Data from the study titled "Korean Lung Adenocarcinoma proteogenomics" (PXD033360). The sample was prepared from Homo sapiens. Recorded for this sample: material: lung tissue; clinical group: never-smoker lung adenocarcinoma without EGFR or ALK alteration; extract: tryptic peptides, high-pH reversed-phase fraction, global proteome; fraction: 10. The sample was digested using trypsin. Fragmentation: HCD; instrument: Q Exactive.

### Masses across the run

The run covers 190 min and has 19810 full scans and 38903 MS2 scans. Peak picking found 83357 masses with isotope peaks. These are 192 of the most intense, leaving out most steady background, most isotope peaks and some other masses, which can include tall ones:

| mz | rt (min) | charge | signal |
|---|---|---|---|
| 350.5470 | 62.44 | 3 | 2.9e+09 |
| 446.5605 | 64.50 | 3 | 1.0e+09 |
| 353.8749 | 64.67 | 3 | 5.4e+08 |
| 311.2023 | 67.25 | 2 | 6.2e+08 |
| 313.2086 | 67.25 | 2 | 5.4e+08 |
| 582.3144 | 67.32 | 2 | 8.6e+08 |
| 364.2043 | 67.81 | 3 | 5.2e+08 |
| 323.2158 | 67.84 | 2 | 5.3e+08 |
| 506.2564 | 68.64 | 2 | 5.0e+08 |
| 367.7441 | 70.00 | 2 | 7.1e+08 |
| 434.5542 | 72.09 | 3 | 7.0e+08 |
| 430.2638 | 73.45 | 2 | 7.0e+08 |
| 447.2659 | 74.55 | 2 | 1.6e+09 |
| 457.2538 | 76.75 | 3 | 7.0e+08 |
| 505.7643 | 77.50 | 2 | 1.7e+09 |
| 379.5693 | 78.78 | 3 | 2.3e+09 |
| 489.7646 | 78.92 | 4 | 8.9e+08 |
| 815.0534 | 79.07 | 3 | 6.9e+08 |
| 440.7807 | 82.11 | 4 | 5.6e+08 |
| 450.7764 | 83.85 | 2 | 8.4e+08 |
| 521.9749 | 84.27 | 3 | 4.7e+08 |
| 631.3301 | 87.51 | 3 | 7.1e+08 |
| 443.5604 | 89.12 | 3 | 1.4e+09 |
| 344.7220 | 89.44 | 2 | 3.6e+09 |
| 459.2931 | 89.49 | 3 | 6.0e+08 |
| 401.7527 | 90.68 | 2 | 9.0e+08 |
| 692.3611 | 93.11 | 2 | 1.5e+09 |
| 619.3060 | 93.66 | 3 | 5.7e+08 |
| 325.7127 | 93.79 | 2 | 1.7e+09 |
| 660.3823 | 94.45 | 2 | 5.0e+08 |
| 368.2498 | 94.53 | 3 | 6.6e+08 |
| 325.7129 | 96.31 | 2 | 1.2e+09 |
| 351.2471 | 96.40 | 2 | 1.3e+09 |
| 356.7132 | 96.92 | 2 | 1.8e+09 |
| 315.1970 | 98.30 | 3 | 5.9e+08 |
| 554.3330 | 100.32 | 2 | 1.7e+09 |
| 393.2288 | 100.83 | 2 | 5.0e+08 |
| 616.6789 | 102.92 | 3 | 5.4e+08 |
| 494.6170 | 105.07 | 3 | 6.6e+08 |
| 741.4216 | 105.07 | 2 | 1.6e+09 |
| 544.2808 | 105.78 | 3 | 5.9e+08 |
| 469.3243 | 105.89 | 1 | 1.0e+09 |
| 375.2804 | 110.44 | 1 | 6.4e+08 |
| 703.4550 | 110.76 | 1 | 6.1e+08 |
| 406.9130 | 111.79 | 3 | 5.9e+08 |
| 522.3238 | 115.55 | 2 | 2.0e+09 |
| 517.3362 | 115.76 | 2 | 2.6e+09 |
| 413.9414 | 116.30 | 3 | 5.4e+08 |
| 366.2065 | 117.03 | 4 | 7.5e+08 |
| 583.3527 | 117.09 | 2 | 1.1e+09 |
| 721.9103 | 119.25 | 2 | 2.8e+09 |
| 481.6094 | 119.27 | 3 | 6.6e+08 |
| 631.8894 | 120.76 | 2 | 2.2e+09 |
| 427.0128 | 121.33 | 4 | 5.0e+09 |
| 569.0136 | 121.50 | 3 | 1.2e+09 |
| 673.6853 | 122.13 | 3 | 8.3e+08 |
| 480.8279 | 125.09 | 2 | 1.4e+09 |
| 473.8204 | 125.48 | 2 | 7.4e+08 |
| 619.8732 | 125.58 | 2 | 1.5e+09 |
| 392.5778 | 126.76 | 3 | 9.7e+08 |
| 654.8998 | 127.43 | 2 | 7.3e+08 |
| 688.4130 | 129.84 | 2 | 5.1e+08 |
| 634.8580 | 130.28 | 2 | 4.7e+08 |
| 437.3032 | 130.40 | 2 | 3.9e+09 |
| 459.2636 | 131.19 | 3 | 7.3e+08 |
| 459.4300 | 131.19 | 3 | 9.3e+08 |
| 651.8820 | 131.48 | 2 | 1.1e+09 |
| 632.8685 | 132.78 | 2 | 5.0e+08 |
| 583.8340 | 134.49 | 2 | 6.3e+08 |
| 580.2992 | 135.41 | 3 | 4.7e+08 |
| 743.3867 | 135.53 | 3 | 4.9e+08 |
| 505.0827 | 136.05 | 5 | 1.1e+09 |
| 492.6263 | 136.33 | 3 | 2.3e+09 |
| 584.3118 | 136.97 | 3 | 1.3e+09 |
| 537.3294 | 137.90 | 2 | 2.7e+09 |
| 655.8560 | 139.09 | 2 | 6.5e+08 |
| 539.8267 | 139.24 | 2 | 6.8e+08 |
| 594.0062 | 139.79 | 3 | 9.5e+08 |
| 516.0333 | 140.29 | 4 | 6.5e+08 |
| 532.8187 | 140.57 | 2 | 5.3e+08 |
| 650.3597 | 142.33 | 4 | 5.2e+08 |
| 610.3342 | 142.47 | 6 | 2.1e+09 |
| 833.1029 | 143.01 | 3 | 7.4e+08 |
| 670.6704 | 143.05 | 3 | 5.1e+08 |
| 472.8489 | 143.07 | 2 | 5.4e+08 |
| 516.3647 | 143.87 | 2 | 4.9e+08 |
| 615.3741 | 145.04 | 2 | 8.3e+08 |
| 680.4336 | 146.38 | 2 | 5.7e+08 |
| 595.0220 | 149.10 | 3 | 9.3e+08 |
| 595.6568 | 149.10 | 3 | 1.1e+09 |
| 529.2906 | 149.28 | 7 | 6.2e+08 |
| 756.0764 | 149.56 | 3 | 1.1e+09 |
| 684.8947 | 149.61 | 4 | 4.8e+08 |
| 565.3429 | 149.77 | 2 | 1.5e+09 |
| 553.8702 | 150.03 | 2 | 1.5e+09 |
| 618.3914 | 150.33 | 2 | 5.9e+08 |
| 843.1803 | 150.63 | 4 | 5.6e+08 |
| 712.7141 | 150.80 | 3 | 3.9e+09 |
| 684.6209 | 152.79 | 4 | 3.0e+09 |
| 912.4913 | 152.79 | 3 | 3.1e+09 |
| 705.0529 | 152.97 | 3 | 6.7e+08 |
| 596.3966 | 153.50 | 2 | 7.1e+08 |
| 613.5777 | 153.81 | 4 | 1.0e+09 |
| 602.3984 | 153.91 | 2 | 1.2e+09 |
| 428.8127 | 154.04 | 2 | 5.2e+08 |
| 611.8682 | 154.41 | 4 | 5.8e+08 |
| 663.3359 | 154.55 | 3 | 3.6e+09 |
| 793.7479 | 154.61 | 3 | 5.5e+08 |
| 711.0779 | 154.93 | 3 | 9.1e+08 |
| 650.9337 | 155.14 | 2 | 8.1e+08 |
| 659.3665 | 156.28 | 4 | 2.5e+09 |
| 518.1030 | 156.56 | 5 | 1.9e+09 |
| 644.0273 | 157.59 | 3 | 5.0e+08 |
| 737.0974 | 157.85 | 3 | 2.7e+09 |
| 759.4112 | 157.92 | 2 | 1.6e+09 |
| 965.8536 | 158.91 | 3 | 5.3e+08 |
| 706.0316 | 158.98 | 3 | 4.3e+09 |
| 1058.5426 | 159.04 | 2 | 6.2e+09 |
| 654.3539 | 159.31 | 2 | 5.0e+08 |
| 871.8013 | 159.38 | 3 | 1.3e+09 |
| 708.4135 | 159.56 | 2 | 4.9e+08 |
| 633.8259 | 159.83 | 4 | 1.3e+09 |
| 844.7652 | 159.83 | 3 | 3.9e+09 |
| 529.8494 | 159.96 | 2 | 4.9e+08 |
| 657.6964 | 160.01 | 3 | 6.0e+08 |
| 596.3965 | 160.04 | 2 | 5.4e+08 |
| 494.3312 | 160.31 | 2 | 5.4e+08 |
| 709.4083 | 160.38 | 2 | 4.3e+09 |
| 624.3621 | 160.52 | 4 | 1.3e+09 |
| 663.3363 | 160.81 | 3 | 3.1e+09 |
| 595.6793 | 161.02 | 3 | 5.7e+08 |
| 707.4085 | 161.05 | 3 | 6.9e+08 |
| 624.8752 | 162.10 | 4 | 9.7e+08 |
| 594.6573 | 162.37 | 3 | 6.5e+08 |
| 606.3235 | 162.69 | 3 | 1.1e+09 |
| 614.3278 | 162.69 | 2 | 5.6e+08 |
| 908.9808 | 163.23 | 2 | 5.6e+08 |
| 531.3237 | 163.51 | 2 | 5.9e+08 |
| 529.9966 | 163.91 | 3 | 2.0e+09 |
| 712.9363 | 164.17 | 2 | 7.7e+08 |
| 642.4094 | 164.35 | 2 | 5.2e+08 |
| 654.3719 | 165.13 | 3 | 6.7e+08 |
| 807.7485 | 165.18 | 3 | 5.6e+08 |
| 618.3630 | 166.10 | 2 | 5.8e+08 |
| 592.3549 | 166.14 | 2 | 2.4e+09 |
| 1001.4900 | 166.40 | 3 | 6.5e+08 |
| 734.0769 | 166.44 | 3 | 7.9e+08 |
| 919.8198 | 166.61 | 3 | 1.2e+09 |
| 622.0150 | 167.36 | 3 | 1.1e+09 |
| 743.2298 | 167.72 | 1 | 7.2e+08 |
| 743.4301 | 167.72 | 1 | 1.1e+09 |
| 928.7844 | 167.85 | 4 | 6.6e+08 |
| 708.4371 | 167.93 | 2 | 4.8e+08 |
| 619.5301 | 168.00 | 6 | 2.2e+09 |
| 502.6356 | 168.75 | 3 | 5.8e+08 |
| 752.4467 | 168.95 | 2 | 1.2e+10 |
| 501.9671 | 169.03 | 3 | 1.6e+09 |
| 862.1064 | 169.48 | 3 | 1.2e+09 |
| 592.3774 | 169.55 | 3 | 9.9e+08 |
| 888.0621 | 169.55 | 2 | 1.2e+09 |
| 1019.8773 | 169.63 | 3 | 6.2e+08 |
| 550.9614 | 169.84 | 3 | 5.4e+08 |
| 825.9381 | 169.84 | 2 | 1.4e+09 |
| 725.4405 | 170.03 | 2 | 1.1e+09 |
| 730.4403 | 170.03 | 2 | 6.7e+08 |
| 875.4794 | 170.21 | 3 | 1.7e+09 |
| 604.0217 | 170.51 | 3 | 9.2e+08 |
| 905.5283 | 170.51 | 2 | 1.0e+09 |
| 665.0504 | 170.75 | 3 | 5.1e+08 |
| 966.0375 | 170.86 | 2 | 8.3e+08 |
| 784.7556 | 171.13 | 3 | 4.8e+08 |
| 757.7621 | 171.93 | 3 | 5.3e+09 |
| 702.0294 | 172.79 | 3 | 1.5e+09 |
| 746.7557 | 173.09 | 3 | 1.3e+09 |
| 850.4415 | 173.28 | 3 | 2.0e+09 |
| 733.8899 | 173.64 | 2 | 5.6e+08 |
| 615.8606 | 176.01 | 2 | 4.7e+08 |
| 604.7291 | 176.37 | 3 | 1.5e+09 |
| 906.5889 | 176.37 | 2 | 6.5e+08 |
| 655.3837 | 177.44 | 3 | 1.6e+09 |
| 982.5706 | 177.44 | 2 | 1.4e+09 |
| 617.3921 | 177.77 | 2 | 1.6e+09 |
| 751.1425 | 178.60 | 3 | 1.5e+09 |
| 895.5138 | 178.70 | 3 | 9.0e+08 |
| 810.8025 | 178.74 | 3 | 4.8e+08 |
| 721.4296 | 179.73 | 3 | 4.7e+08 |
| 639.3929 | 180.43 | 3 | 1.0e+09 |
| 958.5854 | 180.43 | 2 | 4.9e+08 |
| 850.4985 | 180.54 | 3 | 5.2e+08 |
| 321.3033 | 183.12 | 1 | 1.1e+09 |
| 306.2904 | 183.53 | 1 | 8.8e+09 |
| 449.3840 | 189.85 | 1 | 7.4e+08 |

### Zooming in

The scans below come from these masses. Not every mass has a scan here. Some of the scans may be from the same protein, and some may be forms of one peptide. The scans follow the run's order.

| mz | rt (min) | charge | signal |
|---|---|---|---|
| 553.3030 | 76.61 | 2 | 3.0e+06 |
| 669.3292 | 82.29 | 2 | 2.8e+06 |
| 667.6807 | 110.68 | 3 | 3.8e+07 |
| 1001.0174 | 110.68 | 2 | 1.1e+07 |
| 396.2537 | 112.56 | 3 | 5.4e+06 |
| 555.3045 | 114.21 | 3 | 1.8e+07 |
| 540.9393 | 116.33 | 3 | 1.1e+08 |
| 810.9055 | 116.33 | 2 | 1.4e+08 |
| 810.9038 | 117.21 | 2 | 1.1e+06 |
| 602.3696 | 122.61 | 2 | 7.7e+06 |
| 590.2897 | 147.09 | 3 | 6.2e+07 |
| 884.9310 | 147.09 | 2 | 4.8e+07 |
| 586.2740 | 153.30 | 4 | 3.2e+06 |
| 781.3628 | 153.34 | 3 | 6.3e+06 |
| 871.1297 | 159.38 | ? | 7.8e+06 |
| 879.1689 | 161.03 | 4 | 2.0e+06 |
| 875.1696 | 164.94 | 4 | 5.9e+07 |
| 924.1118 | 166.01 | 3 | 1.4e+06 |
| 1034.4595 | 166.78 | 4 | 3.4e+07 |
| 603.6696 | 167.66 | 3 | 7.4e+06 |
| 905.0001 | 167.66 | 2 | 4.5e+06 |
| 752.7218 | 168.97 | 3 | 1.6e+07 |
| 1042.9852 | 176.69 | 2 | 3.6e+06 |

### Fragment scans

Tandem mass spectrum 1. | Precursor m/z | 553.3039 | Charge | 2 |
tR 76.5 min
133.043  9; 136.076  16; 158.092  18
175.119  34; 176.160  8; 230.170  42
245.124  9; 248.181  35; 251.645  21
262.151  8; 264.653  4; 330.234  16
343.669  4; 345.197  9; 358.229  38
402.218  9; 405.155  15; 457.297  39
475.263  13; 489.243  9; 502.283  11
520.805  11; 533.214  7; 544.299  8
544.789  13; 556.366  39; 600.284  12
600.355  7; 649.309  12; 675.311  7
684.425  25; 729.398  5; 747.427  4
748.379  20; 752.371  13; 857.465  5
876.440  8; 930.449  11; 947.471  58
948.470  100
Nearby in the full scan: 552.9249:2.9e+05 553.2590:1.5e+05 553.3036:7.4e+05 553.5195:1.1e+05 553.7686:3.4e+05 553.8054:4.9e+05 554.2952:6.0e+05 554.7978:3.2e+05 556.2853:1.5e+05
Ranked matches:
- (tmt)-QVVQC(cam)SR	0.99
Protein: Mucin-5AC (MUC5AC, P98088)
Fragment annotation: 133.043 (immonium C(cam)); 158.092 (y1-NH3); 175.119 (y1); 230.170 (tag ion); 245.124 (y2-NH3); 262.151 (y2); 330.234 (a1); 358.229 (b1); 405.155 (y3-NH3); 457.297 (b2); 533.214 (y4-NH3); 544.299 (parent-H2O 2+); 544.789 (parent-NH3 2+); 556.366 (b3); 649.309 (y5); 684.425 (b4); 748.379 (y6)

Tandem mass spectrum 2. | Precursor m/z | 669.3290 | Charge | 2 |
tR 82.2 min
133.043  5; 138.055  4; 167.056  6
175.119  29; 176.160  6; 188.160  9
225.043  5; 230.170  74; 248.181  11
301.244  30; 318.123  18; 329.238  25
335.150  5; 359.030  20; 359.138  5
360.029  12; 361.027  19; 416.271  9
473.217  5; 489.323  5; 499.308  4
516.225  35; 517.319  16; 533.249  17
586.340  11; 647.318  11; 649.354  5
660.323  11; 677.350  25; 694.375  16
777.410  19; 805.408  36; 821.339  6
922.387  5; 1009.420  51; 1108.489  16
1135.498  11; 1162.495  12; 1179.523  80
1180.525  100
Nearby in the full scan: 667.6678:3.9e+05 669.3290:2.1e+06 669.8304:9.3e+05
Ranked matches:
- (tmt)-VSTC(cam)QPTC(cam)R	0.99
Protein: Mucin-5AC (MUC5AC, P98088)
Fragment annotation: 133.043 (immonium C(cam)); 175.119 (y1); 230.170 (tag ion); 301.244 (a1); 318.123 (y2-NH3); 329.238 (b1); 335.150 (y2); 359.138 (internal-PTC(cam)); 416.271 (b2); 489.323 (a3); 499.308 (b3-H2O); 516.225 (y4-NH3); 517.319 (b3); 533.249 (y4); 649.354 (a4); 660.323 (parent-H2O 2+); 677.350 (b4); 777.410 (a5); 805.408 (b5); 821.339 (y6); 922.387 (y7); 1009.420 (y8)

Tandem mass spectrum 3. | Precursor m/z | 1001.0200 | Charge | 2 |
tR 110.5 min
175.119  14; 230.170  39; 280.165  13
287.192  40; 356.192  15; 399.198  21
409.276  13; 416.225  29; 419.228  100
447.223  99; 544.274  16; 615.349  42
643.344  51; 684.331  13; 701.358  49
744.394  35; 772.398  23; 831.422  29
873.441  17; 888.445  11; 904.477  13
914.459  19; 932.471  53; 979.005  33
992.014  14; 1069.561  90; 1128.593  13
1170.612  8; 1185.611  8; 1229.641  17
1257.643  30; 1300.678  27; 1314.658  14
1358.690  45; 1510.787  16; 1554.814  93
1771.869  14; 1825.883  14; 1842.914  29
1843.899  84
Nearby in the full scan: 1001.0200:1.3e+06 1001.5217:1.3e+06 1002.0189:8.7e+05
Ranked matches:
- (tmt)-GC(cam)PVTSTPVTAPSTPSGR	0.99
Protein: Mucin-5AC (MUC5AC, P98088)
Fragment annotation: 175.119 (y1); 230.170 (tag ion); 287.192 (b1); 399.198 (y4-NH3); 416.225 (y4); 419.228 (a2); 447.223 (b2); 544.274 (b3); 615.349 (a4); 643.344 (b4); 684.331 (y7-NH3); 701.358 (y7); 744.394 (b5); 772.398 (y8); 831.422 (b6); 873.441 (y9); 904.477 (a7); 914.459 (b7-H2O); 932.471 (b7); 992.014 (parent-H2O 2+); 1069.561 (y11); 1128.593 (b9); 1170.612 (y12); 1229.641 (b10); 1257.643 (y13); 1300.678 (b11); 1358.690 (y14); 1554.814 (y16)

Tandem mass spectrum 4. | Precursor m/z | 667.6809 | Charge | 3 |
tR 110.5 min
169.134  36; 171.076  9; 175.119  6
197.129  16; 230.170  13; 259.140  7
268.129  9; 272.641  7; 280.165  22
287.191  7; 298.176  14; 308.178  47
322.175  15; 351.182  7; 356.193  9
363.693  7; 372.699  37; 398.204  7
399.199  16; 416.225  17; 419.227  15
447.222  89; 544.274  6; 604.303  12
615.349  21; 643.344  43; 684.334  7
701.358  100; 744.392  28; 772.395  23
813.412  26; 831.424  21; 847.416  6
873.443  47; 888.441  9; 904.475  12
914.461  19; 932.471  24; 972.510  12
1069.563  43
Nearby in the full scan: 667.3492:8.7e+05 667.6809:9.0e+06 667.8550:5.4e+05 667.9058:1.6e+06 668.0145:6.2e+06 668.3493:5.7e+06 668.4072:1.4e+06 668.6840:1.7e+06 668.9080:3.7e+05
Same neutral mass as scan 3, in a different charge state and at about the same time. Recurring here: scan 3's b6, b7, y1, y4, y7, y8, y9 and y11.
Ranked matches:
- (tmt)-GC(cam)PVTSTPVTAPSTPSGR	0.99
Protein: Mucin-5AC (MUC5AC, P98088)
Fragment annotation: 169.134 (internal-PV-CO); 175.119 (y1); 197.129 (internal-PV); 230.170 (tag ion); 259.140 (y5 2+); 280.165 (internal-PVT-H2O); 287.191 (b1); 298.176 (internal-PVT); 351.182 (y7 2+); 399.199 (y4-NH3); 416.225 (y4); 419.227 (a2); 447.222 (b2); 544.274 (b3); 604.303 (y6); 615.349 (a4); 643.344 (b4); 684.334 (y7-NH3); 701.358 (y7); 744.392 (b5); 772.395 (y8); 813.412 (b6-H2O); 831.424 (b6); 873.443 (y9); 904.475 (a7); 914.461 (b7-H2O); 932.471 (b7); 972.510 (y10); 1069.563 (y11)

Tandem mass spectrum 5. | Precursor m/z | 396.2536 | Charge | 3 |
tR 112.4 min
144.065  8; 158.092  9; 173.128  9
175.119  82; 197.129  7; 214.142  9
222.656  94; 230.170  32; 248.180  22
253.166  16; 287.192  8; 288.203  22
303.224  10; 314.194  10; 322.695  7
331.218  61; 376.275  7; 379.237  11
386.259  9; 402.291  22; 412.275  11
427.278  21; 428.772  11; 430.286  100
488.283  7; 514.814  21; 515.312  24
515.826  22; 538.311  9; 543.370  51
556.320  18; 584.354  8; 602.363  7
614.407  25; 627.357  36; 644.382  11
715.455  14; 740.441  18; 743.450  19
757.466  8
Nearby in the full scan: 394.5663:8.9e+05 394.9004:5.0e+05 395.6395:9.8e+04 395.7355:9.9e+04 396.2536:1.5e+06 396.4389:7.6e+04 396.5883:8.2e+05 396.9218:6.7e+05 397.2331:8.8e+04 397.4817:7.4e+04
Ranked matches:
- (tmt)-TVLAELRR	0.99
Protein: Mucin-5AC (MUC5AC, P98088)
Fragment annotation: 158.092 (y1-NH3); 175.119 (y1); 214.142 (y3-NH3 2+); 222.656 (y3 2+); 230.170 (tag ion); 303.224 (a1); 314.194 (y2-NH3); 322.695 (y5 2+); 331.218 (b1); 379.237 (y6 2+); 402.291 (a2); 412.275 (b2-H2O); 427.278 (y3-NH3); 428.772 (y7 2+); 430.286 (b2); 543.370 (b3); 556.320 (y4-NH3); 614.407 (b4); 627.357 (y5-NH3); 644.382 (y5); 715.455 (a5); 740.441 (y6-NH3); 743.450 (b5); 757.466 (y6)

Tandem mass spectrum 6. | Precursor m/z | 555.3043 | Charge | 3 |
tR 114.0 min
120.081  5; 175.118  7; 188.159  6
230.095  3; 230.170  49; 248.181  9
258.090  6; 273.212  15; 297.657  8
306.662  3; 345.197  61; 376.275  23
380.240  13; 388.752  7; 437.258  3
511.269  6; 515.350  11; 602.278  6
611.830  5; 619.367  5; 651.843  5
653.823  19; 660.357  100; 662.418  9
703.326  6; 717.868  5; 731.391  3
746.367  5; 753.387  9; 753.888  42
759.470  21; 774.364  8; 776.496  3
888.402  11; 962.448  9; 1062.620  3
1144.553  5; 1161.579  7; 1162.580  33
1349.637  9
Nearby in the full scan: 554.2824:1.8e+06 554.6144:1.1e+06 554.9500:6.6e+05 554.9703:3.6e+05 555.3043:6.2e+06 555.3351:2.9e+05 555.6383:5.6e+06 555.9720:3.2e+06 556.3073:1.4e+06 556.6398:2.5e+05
Ranked matches:
- (tmt)-DPC(cam)TANPFRK(tmt)	0.99
Protein: Mucin-5AC (MUC5AC, P98088) (or a close relative)
Fragment annotation: 120.081 (immonium F); 230.095 (internal-PC(cam)-CO); 230.170 (tag ion); 258.090 (internal-PC(cam)); 345.197 (b1); 376.275 (y1); 380.240 (y4-NH3 2+); 388.752 (y4 2+); 437.258 (y5-NH3 2+); 515.350 (y2-NH3); 602.278 (b3); 611.830 (y8 2+); 651.843 (y9-NH3 2+); 660.357 (y9 2+); 662.418 (y3-NH3); 703.326 (b4); 746.367 (a5); 759.470 (y4-NH3); 774.364 (b5); 776.496 (y4); 888.402 (b6); 1062.620 (y7)

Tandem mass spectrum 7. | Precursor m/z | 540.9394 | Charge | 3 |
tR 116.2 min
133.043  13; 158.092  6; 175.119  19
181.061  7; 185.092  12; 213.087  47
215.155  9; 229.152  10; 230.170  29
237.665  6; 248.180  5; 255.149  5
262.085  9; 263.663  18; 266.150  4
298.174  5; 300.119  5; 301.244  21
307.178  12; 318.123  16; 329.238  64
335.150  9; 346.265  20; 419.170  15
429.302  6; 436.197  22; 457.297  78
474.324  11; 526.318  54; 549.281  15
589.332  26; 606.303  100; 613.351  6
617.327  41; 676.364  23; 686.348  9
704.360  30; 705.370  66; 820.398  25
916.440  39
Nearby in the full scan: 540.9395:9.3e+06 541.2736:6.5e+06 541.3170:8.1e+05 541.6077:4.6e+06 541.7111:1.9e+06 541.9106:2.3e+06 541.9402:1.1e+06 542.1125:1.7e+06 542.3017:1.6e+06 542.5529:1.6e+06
Ranked matches:
- (tmt)-VQC(cam)SPDVGLTC(cam)R	0.99
Protein: Mucin-5AC (MUC5AC, P98088)
Fragment annotation: 133.043 (immonium C(cam)); 158.092 (y1-NH3); 175.119 (y1); 185.092 (internal-SP); 213.087 (internal-PD); 230.170 (tag ion); 262.085 (internal-TC(cam)); 300.119 (internal-SPD); 301.244 (a1); 318.123 (y2-NH3); 329.238 (b1); 335.150 (y2); 419.170 (y3-NH3); 429.302 (a2); 436.197 (y3); 457.297 (b2); 549.281 (y4); 589.332 (a3); 606.303 (y5); 617.327 (b3); 676.364 (a4); 686.348 (b4-H2O); 704.360 (b4); 705.370 (y6); 820.398 (y7); 916.440 (b6)

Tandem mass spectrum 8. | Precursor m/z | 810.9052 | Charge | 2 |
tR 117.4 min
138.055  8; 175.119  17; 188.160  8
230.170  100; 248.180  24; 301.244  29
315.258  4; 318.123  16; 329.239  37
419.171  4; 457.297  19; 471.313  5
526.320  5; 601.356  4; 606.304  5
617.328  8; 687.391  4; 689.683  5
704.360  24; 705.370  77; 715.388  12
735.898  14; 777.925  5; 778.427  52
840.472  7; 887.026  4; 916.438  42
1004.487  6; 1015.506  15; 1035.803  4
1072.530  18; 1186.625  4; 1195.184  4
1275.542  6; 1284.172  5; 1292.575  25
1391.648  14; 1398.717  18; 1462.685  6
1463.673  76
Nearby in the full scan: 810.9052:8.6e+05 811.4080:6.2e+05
The same neutral mass as scan 7, at another charge. The peaks in common include scan 7's b1, b2, b3, b4, b6, y1, y5 and y6.
Ranked matches:
- (tmt)-VQC(cam)SPDVGLTC(cam)R	0.99
Protein: Mucin-5AC (MUC5AC, P98088)
Fragment annotation: 175.119 (y1); 230.170 (tag ion); 301.244 (a1); 318.123 (y2-NH3); 329.239 (b1); 419.171 (y3-NH3); 457.297 (b2); 606.304 (y5); 617.328 (b3); 704.360 (b4); 705.370 (y6); 916.438 (b6); 1004.487 (y9); 1015.506 (b7); 1072.530 (b8); 1275.542 (y11-NH3); 1292.575 (y11)

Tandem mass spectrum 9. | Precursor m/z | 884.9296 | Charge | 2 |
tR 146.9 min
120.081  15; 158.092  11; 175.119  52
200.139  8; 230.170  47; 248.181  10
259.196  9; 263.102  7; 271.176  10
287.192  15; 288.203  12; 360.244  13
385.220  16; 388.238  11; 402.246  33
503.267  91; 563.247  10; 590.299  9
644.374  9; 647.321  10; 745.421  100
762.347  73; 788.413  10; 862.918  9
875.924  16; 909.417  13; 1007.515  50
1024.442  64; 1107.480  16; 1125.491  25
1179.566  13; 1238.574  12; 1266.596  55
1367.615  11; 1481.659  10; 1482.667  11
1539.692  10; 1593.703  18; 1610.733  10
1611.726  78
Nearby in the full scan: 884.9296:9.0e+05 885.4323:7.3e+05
Ranked matches:
- (tmt)-GTDSGDFDTLENLR	0.99
Protein: Mucin-5AC (MUC5AC, P98088)
Fragment annotation: 120.081 (immonium F); 158.092 (y1-NH3); 175.119 (y1); 230.170 (tag ion); 259.196 (a1); 263.102 (internal-DF); 271.176 (y2-NH3); 287.192 (b1); 288.203 (y2); 360.244 (a2); 385.220 (y3-NH3); 388.238 (b2); 402.246 (y3); 503.267 (b3); 590.299 (b4); 644.374 (y5); 647.321 (b5); 745.421 (y6); 762.347 (b6); 875.924 (parent-H2O 2+); 909.417 (b7); 1007.515 (y8); 1024.442 (b8); 1107.480 (b9-H2O); 1125.491 (b9); 1179.566 (y10); 1238.574 (b10); 1266.596 (y11); 1367.615 (b11); 1481.659 (b12); 1482.667 (y13)

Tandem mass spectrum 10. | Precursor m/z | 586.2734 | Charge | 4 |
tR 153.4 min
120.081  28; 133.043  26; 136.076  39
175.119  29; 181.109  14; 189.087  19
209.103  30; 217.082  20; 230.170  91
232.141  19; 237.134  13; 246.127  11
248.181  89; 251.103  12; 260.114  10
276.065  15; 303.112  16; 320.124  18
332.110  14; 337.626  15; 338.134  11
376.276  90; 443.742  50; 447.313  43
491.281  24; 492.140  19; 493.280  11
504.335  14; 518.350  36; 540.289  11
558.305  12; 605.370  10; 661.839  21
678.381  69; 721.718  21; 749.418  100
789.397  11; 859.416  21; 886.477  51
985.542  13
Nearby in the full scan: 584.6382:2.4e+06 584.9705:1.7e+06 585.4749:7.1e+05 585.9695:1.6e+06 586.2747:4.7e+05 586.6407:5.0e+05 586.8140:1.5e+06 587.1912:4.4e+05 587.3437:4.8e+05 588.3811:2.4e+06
Ranked matches:
- SEDC(cam)LC(cam)AALSSYVHAC(cam)AAK(tmt)	0.99
Protein: Mucin-5AC (MUC5AC, P98088) (or a close relative)
Fragment annotation: 133.043 (immonium C(cam)); 136.076 (immonium Y); 181.109 (internal-HA-CO); 189.087 (a2); 209.103 (internal-HA); 217.082 (b2); 230.170 (tag ion); 237.134 (internal-VH); 251.103 (internal-SY); 276.065 (internal-DC(cam)); 303.112 (internal-C(cam)AA); 320.124 (internal-SSY-H2O); 332.110 (b3); 338.134 (internal-SSY); 376.276 (y1); 443.742 (y6 2+); 447.313 (y2); 492.140 (b4); 493.280 (y7 2+); 518.350 (y3); 661.839 (y10 2+); 678.381 (y4); 749.418 (y5); 886.477 (y6); 985.542 (y7)

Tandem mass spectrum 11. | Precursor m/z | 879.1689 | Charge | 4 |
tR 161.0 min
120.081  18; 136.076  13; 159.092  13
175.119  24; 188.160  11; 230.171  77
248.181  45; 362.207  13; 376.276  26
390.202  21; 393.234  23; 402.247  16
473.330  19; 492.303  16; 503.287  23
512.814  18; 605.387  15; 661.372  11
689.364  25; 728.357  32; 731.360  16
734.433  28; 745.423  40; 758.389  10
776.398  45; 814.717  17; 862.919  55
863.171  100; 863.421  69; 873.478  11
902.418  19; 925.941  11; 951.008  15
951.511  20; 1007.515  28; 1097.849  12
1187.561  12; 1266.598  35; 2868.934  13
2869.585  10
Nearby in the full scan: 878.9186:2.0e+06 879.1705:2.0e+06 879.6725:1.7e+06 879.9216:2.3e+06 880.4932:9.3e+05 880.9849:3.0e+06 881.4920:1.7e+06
Ranked matches:
- (tmt)-C(cam)LWSPWMDVSRP(ox)GRGTDSGDFDTLENLR isolated at M+1	0.55
- (tmt)-C(cam)LWSPWM(ox)DVSRPGRGTDSGDFDTLENLR isolated at M+1	0.25
The peaks do not settle the modification site.
Protein: Mucin-5AC (MUC5AC, P98088), if the peptide is right
Fragment annotation (top candidate): 120.081 (immonium F); 159.092 (immonium W); 175.119 (y1); 230.171 (tag ion); 362.207 (a1); 390.202 (b1); 402.247 (y3); 503.287 (b2); 661.372 (a3); 689.364 (b3); 745.423 (y6); 758.389 (b4-H2O); 776.398 (b4); 1007.515 (y8); 1187.561 (b19-NH3 2+); 1266.598 (y11)

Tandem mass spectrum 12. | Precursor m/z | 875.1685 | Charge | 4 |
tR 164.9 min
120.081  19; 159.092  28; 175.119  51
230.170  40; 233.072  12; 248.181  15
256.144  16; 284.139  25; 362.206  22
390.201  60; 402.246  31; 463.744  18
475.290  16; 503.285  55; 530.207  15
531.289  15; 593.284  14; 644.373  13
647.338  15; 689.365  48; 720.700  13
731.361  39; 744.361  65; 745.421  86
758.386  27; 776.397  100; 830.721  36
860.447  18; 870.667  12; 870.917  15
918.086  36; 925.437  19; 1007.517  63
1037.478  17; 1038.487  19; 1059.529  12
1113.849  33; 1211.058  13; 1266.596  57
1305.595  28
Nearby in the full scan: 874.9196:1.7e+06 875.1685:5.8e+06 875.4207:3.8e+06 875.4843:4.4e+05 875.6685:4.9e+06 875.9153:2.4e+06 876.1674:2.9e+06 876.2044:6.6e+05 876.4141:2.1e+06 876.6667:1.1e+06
Ranked matches:
- (tmt)-C(cam)LWSPWMDVSRPGRGTDSGDFDTLENLR isolated at M+1	0.99
Protein: Mucin-5AC (MUC5AC, P98088)
Fragment annotation: 120.081 (immonium F); 159.092 (immonium W); 175.119 (y1); 230.170 (tag ion); 256.144 (internal-PW-CO); 284.139 (internal-PW); 362.206 (a1); 390.201 (b1); 402.246 (y3); 475.290 (a2); 503.285 (b2); 530.207 (internal-PWMD); 531.289 (y4); 644.373 (y5); 689.365 (b3); 731.361 (y20 3+); 744.361 (b17 3+); 745.421 (y6); 758.386 (b4-H2O); 776.397 (b4); 830.721 (b20 3+); 860.447 (y7); 870.667 (parent-NH3 4+); 870.917 (parent-NH3 4+ iso1); 918.086 (b22 3+); 925.437 (y17 2+); 1007.517 (y8); 1038.487 (y19-NH3 2+); 1059.529 (b6); 1211.058 (y22-NH3 2+); 1266.596 (y11); 1305.595 (b8)

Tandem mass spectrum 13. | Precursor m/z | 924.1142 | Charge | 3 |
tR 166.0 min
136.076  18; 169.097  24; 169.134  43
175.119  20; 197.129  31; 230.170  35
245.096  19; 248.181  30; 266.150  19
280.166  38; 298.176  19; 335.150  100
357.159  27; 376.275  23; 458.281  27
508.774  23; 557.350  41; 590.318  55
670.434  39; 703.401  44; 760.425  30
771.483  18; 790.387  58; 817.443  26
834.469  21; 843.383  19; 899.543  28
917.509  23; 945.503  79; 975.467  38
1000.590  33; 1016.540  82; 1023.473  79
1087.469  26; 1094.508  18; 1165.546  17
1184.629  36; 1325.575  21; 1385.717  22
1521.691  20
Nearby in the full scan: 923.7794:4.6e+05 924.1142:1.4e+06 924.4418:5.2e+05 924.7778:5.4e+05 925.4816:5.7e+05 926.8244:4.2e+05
Ranked matches:
- (tmt)-LSC(cam)IGGQAPAPVC(cam)AAPM(ox)VFFDC(cam)R isolated at M+1	0.85
- (tmt)-LSC(cam)IGGQAPAPVC(cam)AAP(ox)MVFFDC(cam)R isolated at M+1	0.10
The peaks do not settle the modification site.
Protein: Mucin-5AC (MUC5AC, P98088)
Fragment annotation (top candidate): 175.119 (y1); 230.170 (tag ion); 266.150 (internal-PAP); 335.150 (y2); 357.159 (internal-PVC(cam)); 590.318 (b3); 703.401 (b4); 760.425 (b5); 817.443 (b6); 843.383 (y6); 917.509 (a7); 945.503 (b7); 1016.540 (b8); 1023.473 (y8-CH4SO); 1087.469 (y8); 1094.508 (y9-CH4SO); 1165.546 (y10-CH4SO); 1184.629 (b10); 1325.575 (y11-CH4SO); 1521.691 (y13-CH4SO)

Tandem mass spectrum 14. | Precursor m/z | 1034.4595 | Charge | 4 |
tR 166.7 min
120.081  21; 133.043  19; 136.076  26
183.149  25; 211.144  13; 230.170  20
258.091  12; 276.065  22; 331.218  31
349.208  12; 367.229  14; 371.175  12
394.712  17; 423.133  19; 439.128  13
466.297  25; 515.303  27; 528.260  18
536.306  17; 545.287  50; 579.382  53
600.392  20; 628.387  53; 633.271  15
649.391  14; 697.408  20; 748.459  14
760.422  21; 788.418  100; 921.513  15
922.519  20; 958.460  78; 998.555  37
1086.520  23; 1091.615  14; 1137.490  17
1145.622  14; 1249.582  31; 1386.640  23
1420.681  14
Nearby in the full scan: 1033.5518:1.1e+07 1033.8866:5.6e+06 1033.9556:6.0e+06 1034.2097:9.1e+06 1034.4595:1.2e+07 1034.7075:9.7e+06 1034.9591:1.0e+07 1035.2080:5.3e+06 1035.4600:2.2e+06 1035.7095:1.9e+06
Ranked matches:
- (tmt)-TPSIC(cam)PLFC(cam)DYYNPEGQC(cam)EWHYQPC(cam)GVPC(cam)LR isolated at M+2	0.85
Protein: Mucin-5AC (MUC5AC, P98088)
Fragment annotation: 120.081 (immonium F); 133.043 (immonium C(cam)); 136.076 (immonium Y); 183.149 (internal-PL-CO); 211.144 (internal-PL); 230.170 (tag ion); 258.091 (internal-C(cam)P); 276.065 (internal-C(cam)D); 331.218 (b1); 371.175 (internal-IC(cam)P); 423.133 (internal-FC(cam)D); 439.128 (internal-C(cam)DY); 515.303 (b3); 528.260 (y4-NH3); 545.287 (y4); 600.392 (a4); 628.387 (b4); 633.271 (internal-PLFC(cam)D); 760.422 (a5); 788.418 (b5); 958.460 (y8); 998.555 (b7); 1086.520 (y9); 1145.622 (b8); 1249.582 (y10); 1386.640 (y11); 1420.681 (b10)

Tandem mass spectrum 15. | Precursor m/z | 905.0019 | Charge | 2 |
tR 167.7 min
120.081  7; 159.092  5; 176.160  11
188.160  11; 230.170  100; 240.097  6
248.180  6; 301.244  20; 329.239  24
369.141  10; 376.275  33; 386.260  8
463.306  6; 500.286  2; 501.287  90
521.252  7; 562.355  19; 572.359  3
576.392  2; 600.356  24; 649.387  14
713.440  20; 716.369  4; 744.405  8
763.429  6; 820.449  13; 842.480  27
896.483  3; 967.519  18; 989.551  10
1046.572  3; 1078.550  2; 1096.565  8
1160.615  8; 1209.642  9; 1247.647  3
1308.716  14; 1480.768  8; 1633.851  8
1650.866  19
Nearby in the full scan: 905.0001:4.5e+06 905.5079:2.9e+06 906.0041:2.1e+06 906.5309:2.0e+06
Ranked matches:
- (tmt)-VGDVLEFGNSWK(tmt)	0.99
Protein: Mucin-5AC (MUC5AC, P98088)
Fragment annotation: 120.081 (immonium F); 159.092 (immonium W); 230.170 (tag ion); 301.244 (a1); 329.239 (b1); 376.275 (y1); 386.260 (b2); 501.287 (b3); 562.355 (y2); 572.359 (a4); 600.356 (b4); 649.387 (y3); 713.440 (b5); 763.429 (y4); 820.449 (y5); 842.480 (b6); 896.483 (parent-NH3 2+); 967.519 (y6); 989.551 (b7); 1046.572 (b8); 1078.550 (y7-H2O); 1096.565 (y7); 1160.615 (b9); 1209.642 (y8); 1247.647 (b10); 1308.716 (y9); 1480.768 (y11)

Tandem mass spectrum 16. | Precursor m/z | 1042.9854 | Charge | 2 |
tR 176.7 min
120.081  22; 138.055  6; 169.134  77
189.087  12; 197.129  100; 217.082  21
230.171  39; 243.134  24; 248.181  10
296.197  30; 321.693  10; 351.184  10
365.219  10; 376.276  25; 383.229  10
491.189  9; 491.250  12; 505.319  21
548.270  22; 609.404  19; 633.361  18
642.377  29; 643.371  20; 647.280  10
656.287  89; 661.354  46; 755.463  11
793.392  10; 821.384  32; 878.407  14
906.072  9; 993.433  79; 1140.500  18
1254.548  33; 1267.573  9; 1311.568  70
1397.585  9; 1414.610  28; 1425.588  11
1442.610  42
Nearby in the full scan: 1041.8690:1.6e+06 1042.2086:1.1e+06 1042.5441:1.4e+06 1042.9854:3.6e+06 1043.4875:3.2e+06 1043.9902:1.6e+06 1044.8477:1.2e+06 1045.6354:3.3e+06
Ranked matches:
- (tmt)-TC(cam)GLC(cam)GDFNGMPVVSEL	0.99
Protein: Mucin-5AC (MUC5AC, P98088)
Fragment annotation: 120.081 (immonium F); 169.134 (internal-PV-CO); 189.087 (internal-SE-CO); 197.129 (internal-PV); 217.082 (internal-SE); 230.171 (tag ion); 243.134 (y2-H2O); 296.197 (internal-PVV); 383.229 (internal-PVVS); 491.250 (b2); 548.270 (b3); 633.361 (a4); 643.371 (y6); 661.354 (b4); 793.392 (a5); 821.384 (b5); 878.407 (b6); 993.433 (b7); 1140.500 (b8); 1254.548 (b9); 1311.568 (b10); 1414.610 (a11); 1425.588 (b11-NH3); 1442.610 (b11)

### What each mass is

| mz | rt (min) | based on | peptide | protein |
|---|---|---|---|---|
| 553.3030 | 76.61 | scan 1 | (tmt)-QVVQC(cam)SR | MUC5AC |
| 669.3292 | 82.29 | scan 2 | (tmt)-VSTC(cam)QPTC(cam)R | MUC5AC |
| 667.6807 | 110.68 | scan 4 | (tmt)-GC(cam)PVTSTPVTAPSTPSGR | MUC5AC |
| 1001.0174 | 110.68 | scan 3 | (tmt)-GC(cam)PVTSTPVTAPSTPSGR | MUC5AC |
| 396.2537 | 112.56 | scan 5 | (tmt)-TVLAELRR | MUC5AC |
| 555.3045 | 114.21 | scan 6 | (tmt)-DPC(cam)TANPFRK(tmt) | MUC5AC (or a close relative) |
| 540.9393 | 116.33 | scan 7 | (tmt)-VQC(cam)SPDVGLTC(cam)R | MUC5AC |
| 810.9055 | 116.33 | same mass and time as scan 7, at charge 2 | (tmt)-VQC(cam)SPDVGLTC(cam)R | MUC5AC |
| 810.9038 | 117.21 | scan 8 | (tmt)-VQC(cam)SPDVGLTC(cam)R | MUC5AC |
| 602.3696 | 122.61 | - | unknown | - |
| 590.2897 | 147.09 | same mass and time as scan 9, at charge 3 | (tmt)-GTDSGDFDTLENLR | MUC5AC |
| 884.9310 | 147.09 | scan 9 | (tmt)-GTDSGDFDTLENLR | MUC5AC |
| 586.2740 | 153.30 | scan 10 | SEDC(cam)LC(cam)AALSSYVHAC(cam)AAK(tmt) | MUC5AC (or a close relative) |
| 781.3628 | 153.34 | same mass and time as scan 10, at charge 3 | SEDC(cam)LC(cam)AALSSYVHAC(cam)AAK(tmt) | MUC5AC (or a close relative) |
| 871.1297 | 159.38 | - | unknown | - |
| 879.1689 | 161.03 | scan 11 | (tmt)-C(cam)LWSPWMDVSRP(ox)GRGTDSGDFDTLENLR isolated at M+1 (uncertain) | MUC5AC, if the peptide is right |
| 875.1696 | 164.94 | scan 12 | (tmt)-C(cam)LWSPWMDVSRPGRGTDSGDFDTLENLR isolated at M+1 | MUC5AC |
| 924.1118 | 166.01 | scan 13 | (tmt)-LSC(cam)IGGQAPAPVC(cam)AAPM(ox)VFFDC(cam)R isolated at M+1 (site uncertain) | MUC5AC |
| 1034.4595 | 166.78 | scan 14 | (tmt)-TPSIC(cam)PLFC(cam)DYYNPEGQC(cam)EWHYQPC(cam)GVPC(cam)LR isolated at M+2 | MUC5AC |
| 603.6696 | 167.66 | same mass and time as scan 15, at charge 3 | (tmt)-VGDVLEFGNSWK(tmt) | MUC5AC |
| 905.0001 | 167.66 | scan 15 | (tmt)-VGDVLEFGNSWK(tmt) | MUC5AC |
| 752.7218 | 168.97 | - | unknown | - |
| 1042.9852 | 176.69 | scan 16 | (tmt)-TC(cam)GLC(cam)GDFNGMPVVSEL | MUC5AC |

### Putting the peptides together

- Scans 1, 2, 3, 4, 5, 6, 7, 8, 9, 10, 12, 13, 14, 15 and 16: 13 peptides of Mucin-5AC (MUC5AC, P98088). These scans cover residues 207-223, 470-477, 667-685, 714-722, 790-812, 1055-1066, 1079-1088, 1157-1187, 1387-1414, 1446-1457, 1807-1813 and 2219-2236 of its 5654 residues. 2 of the peptides could also come from a close relative. Scan 11 may belong here too.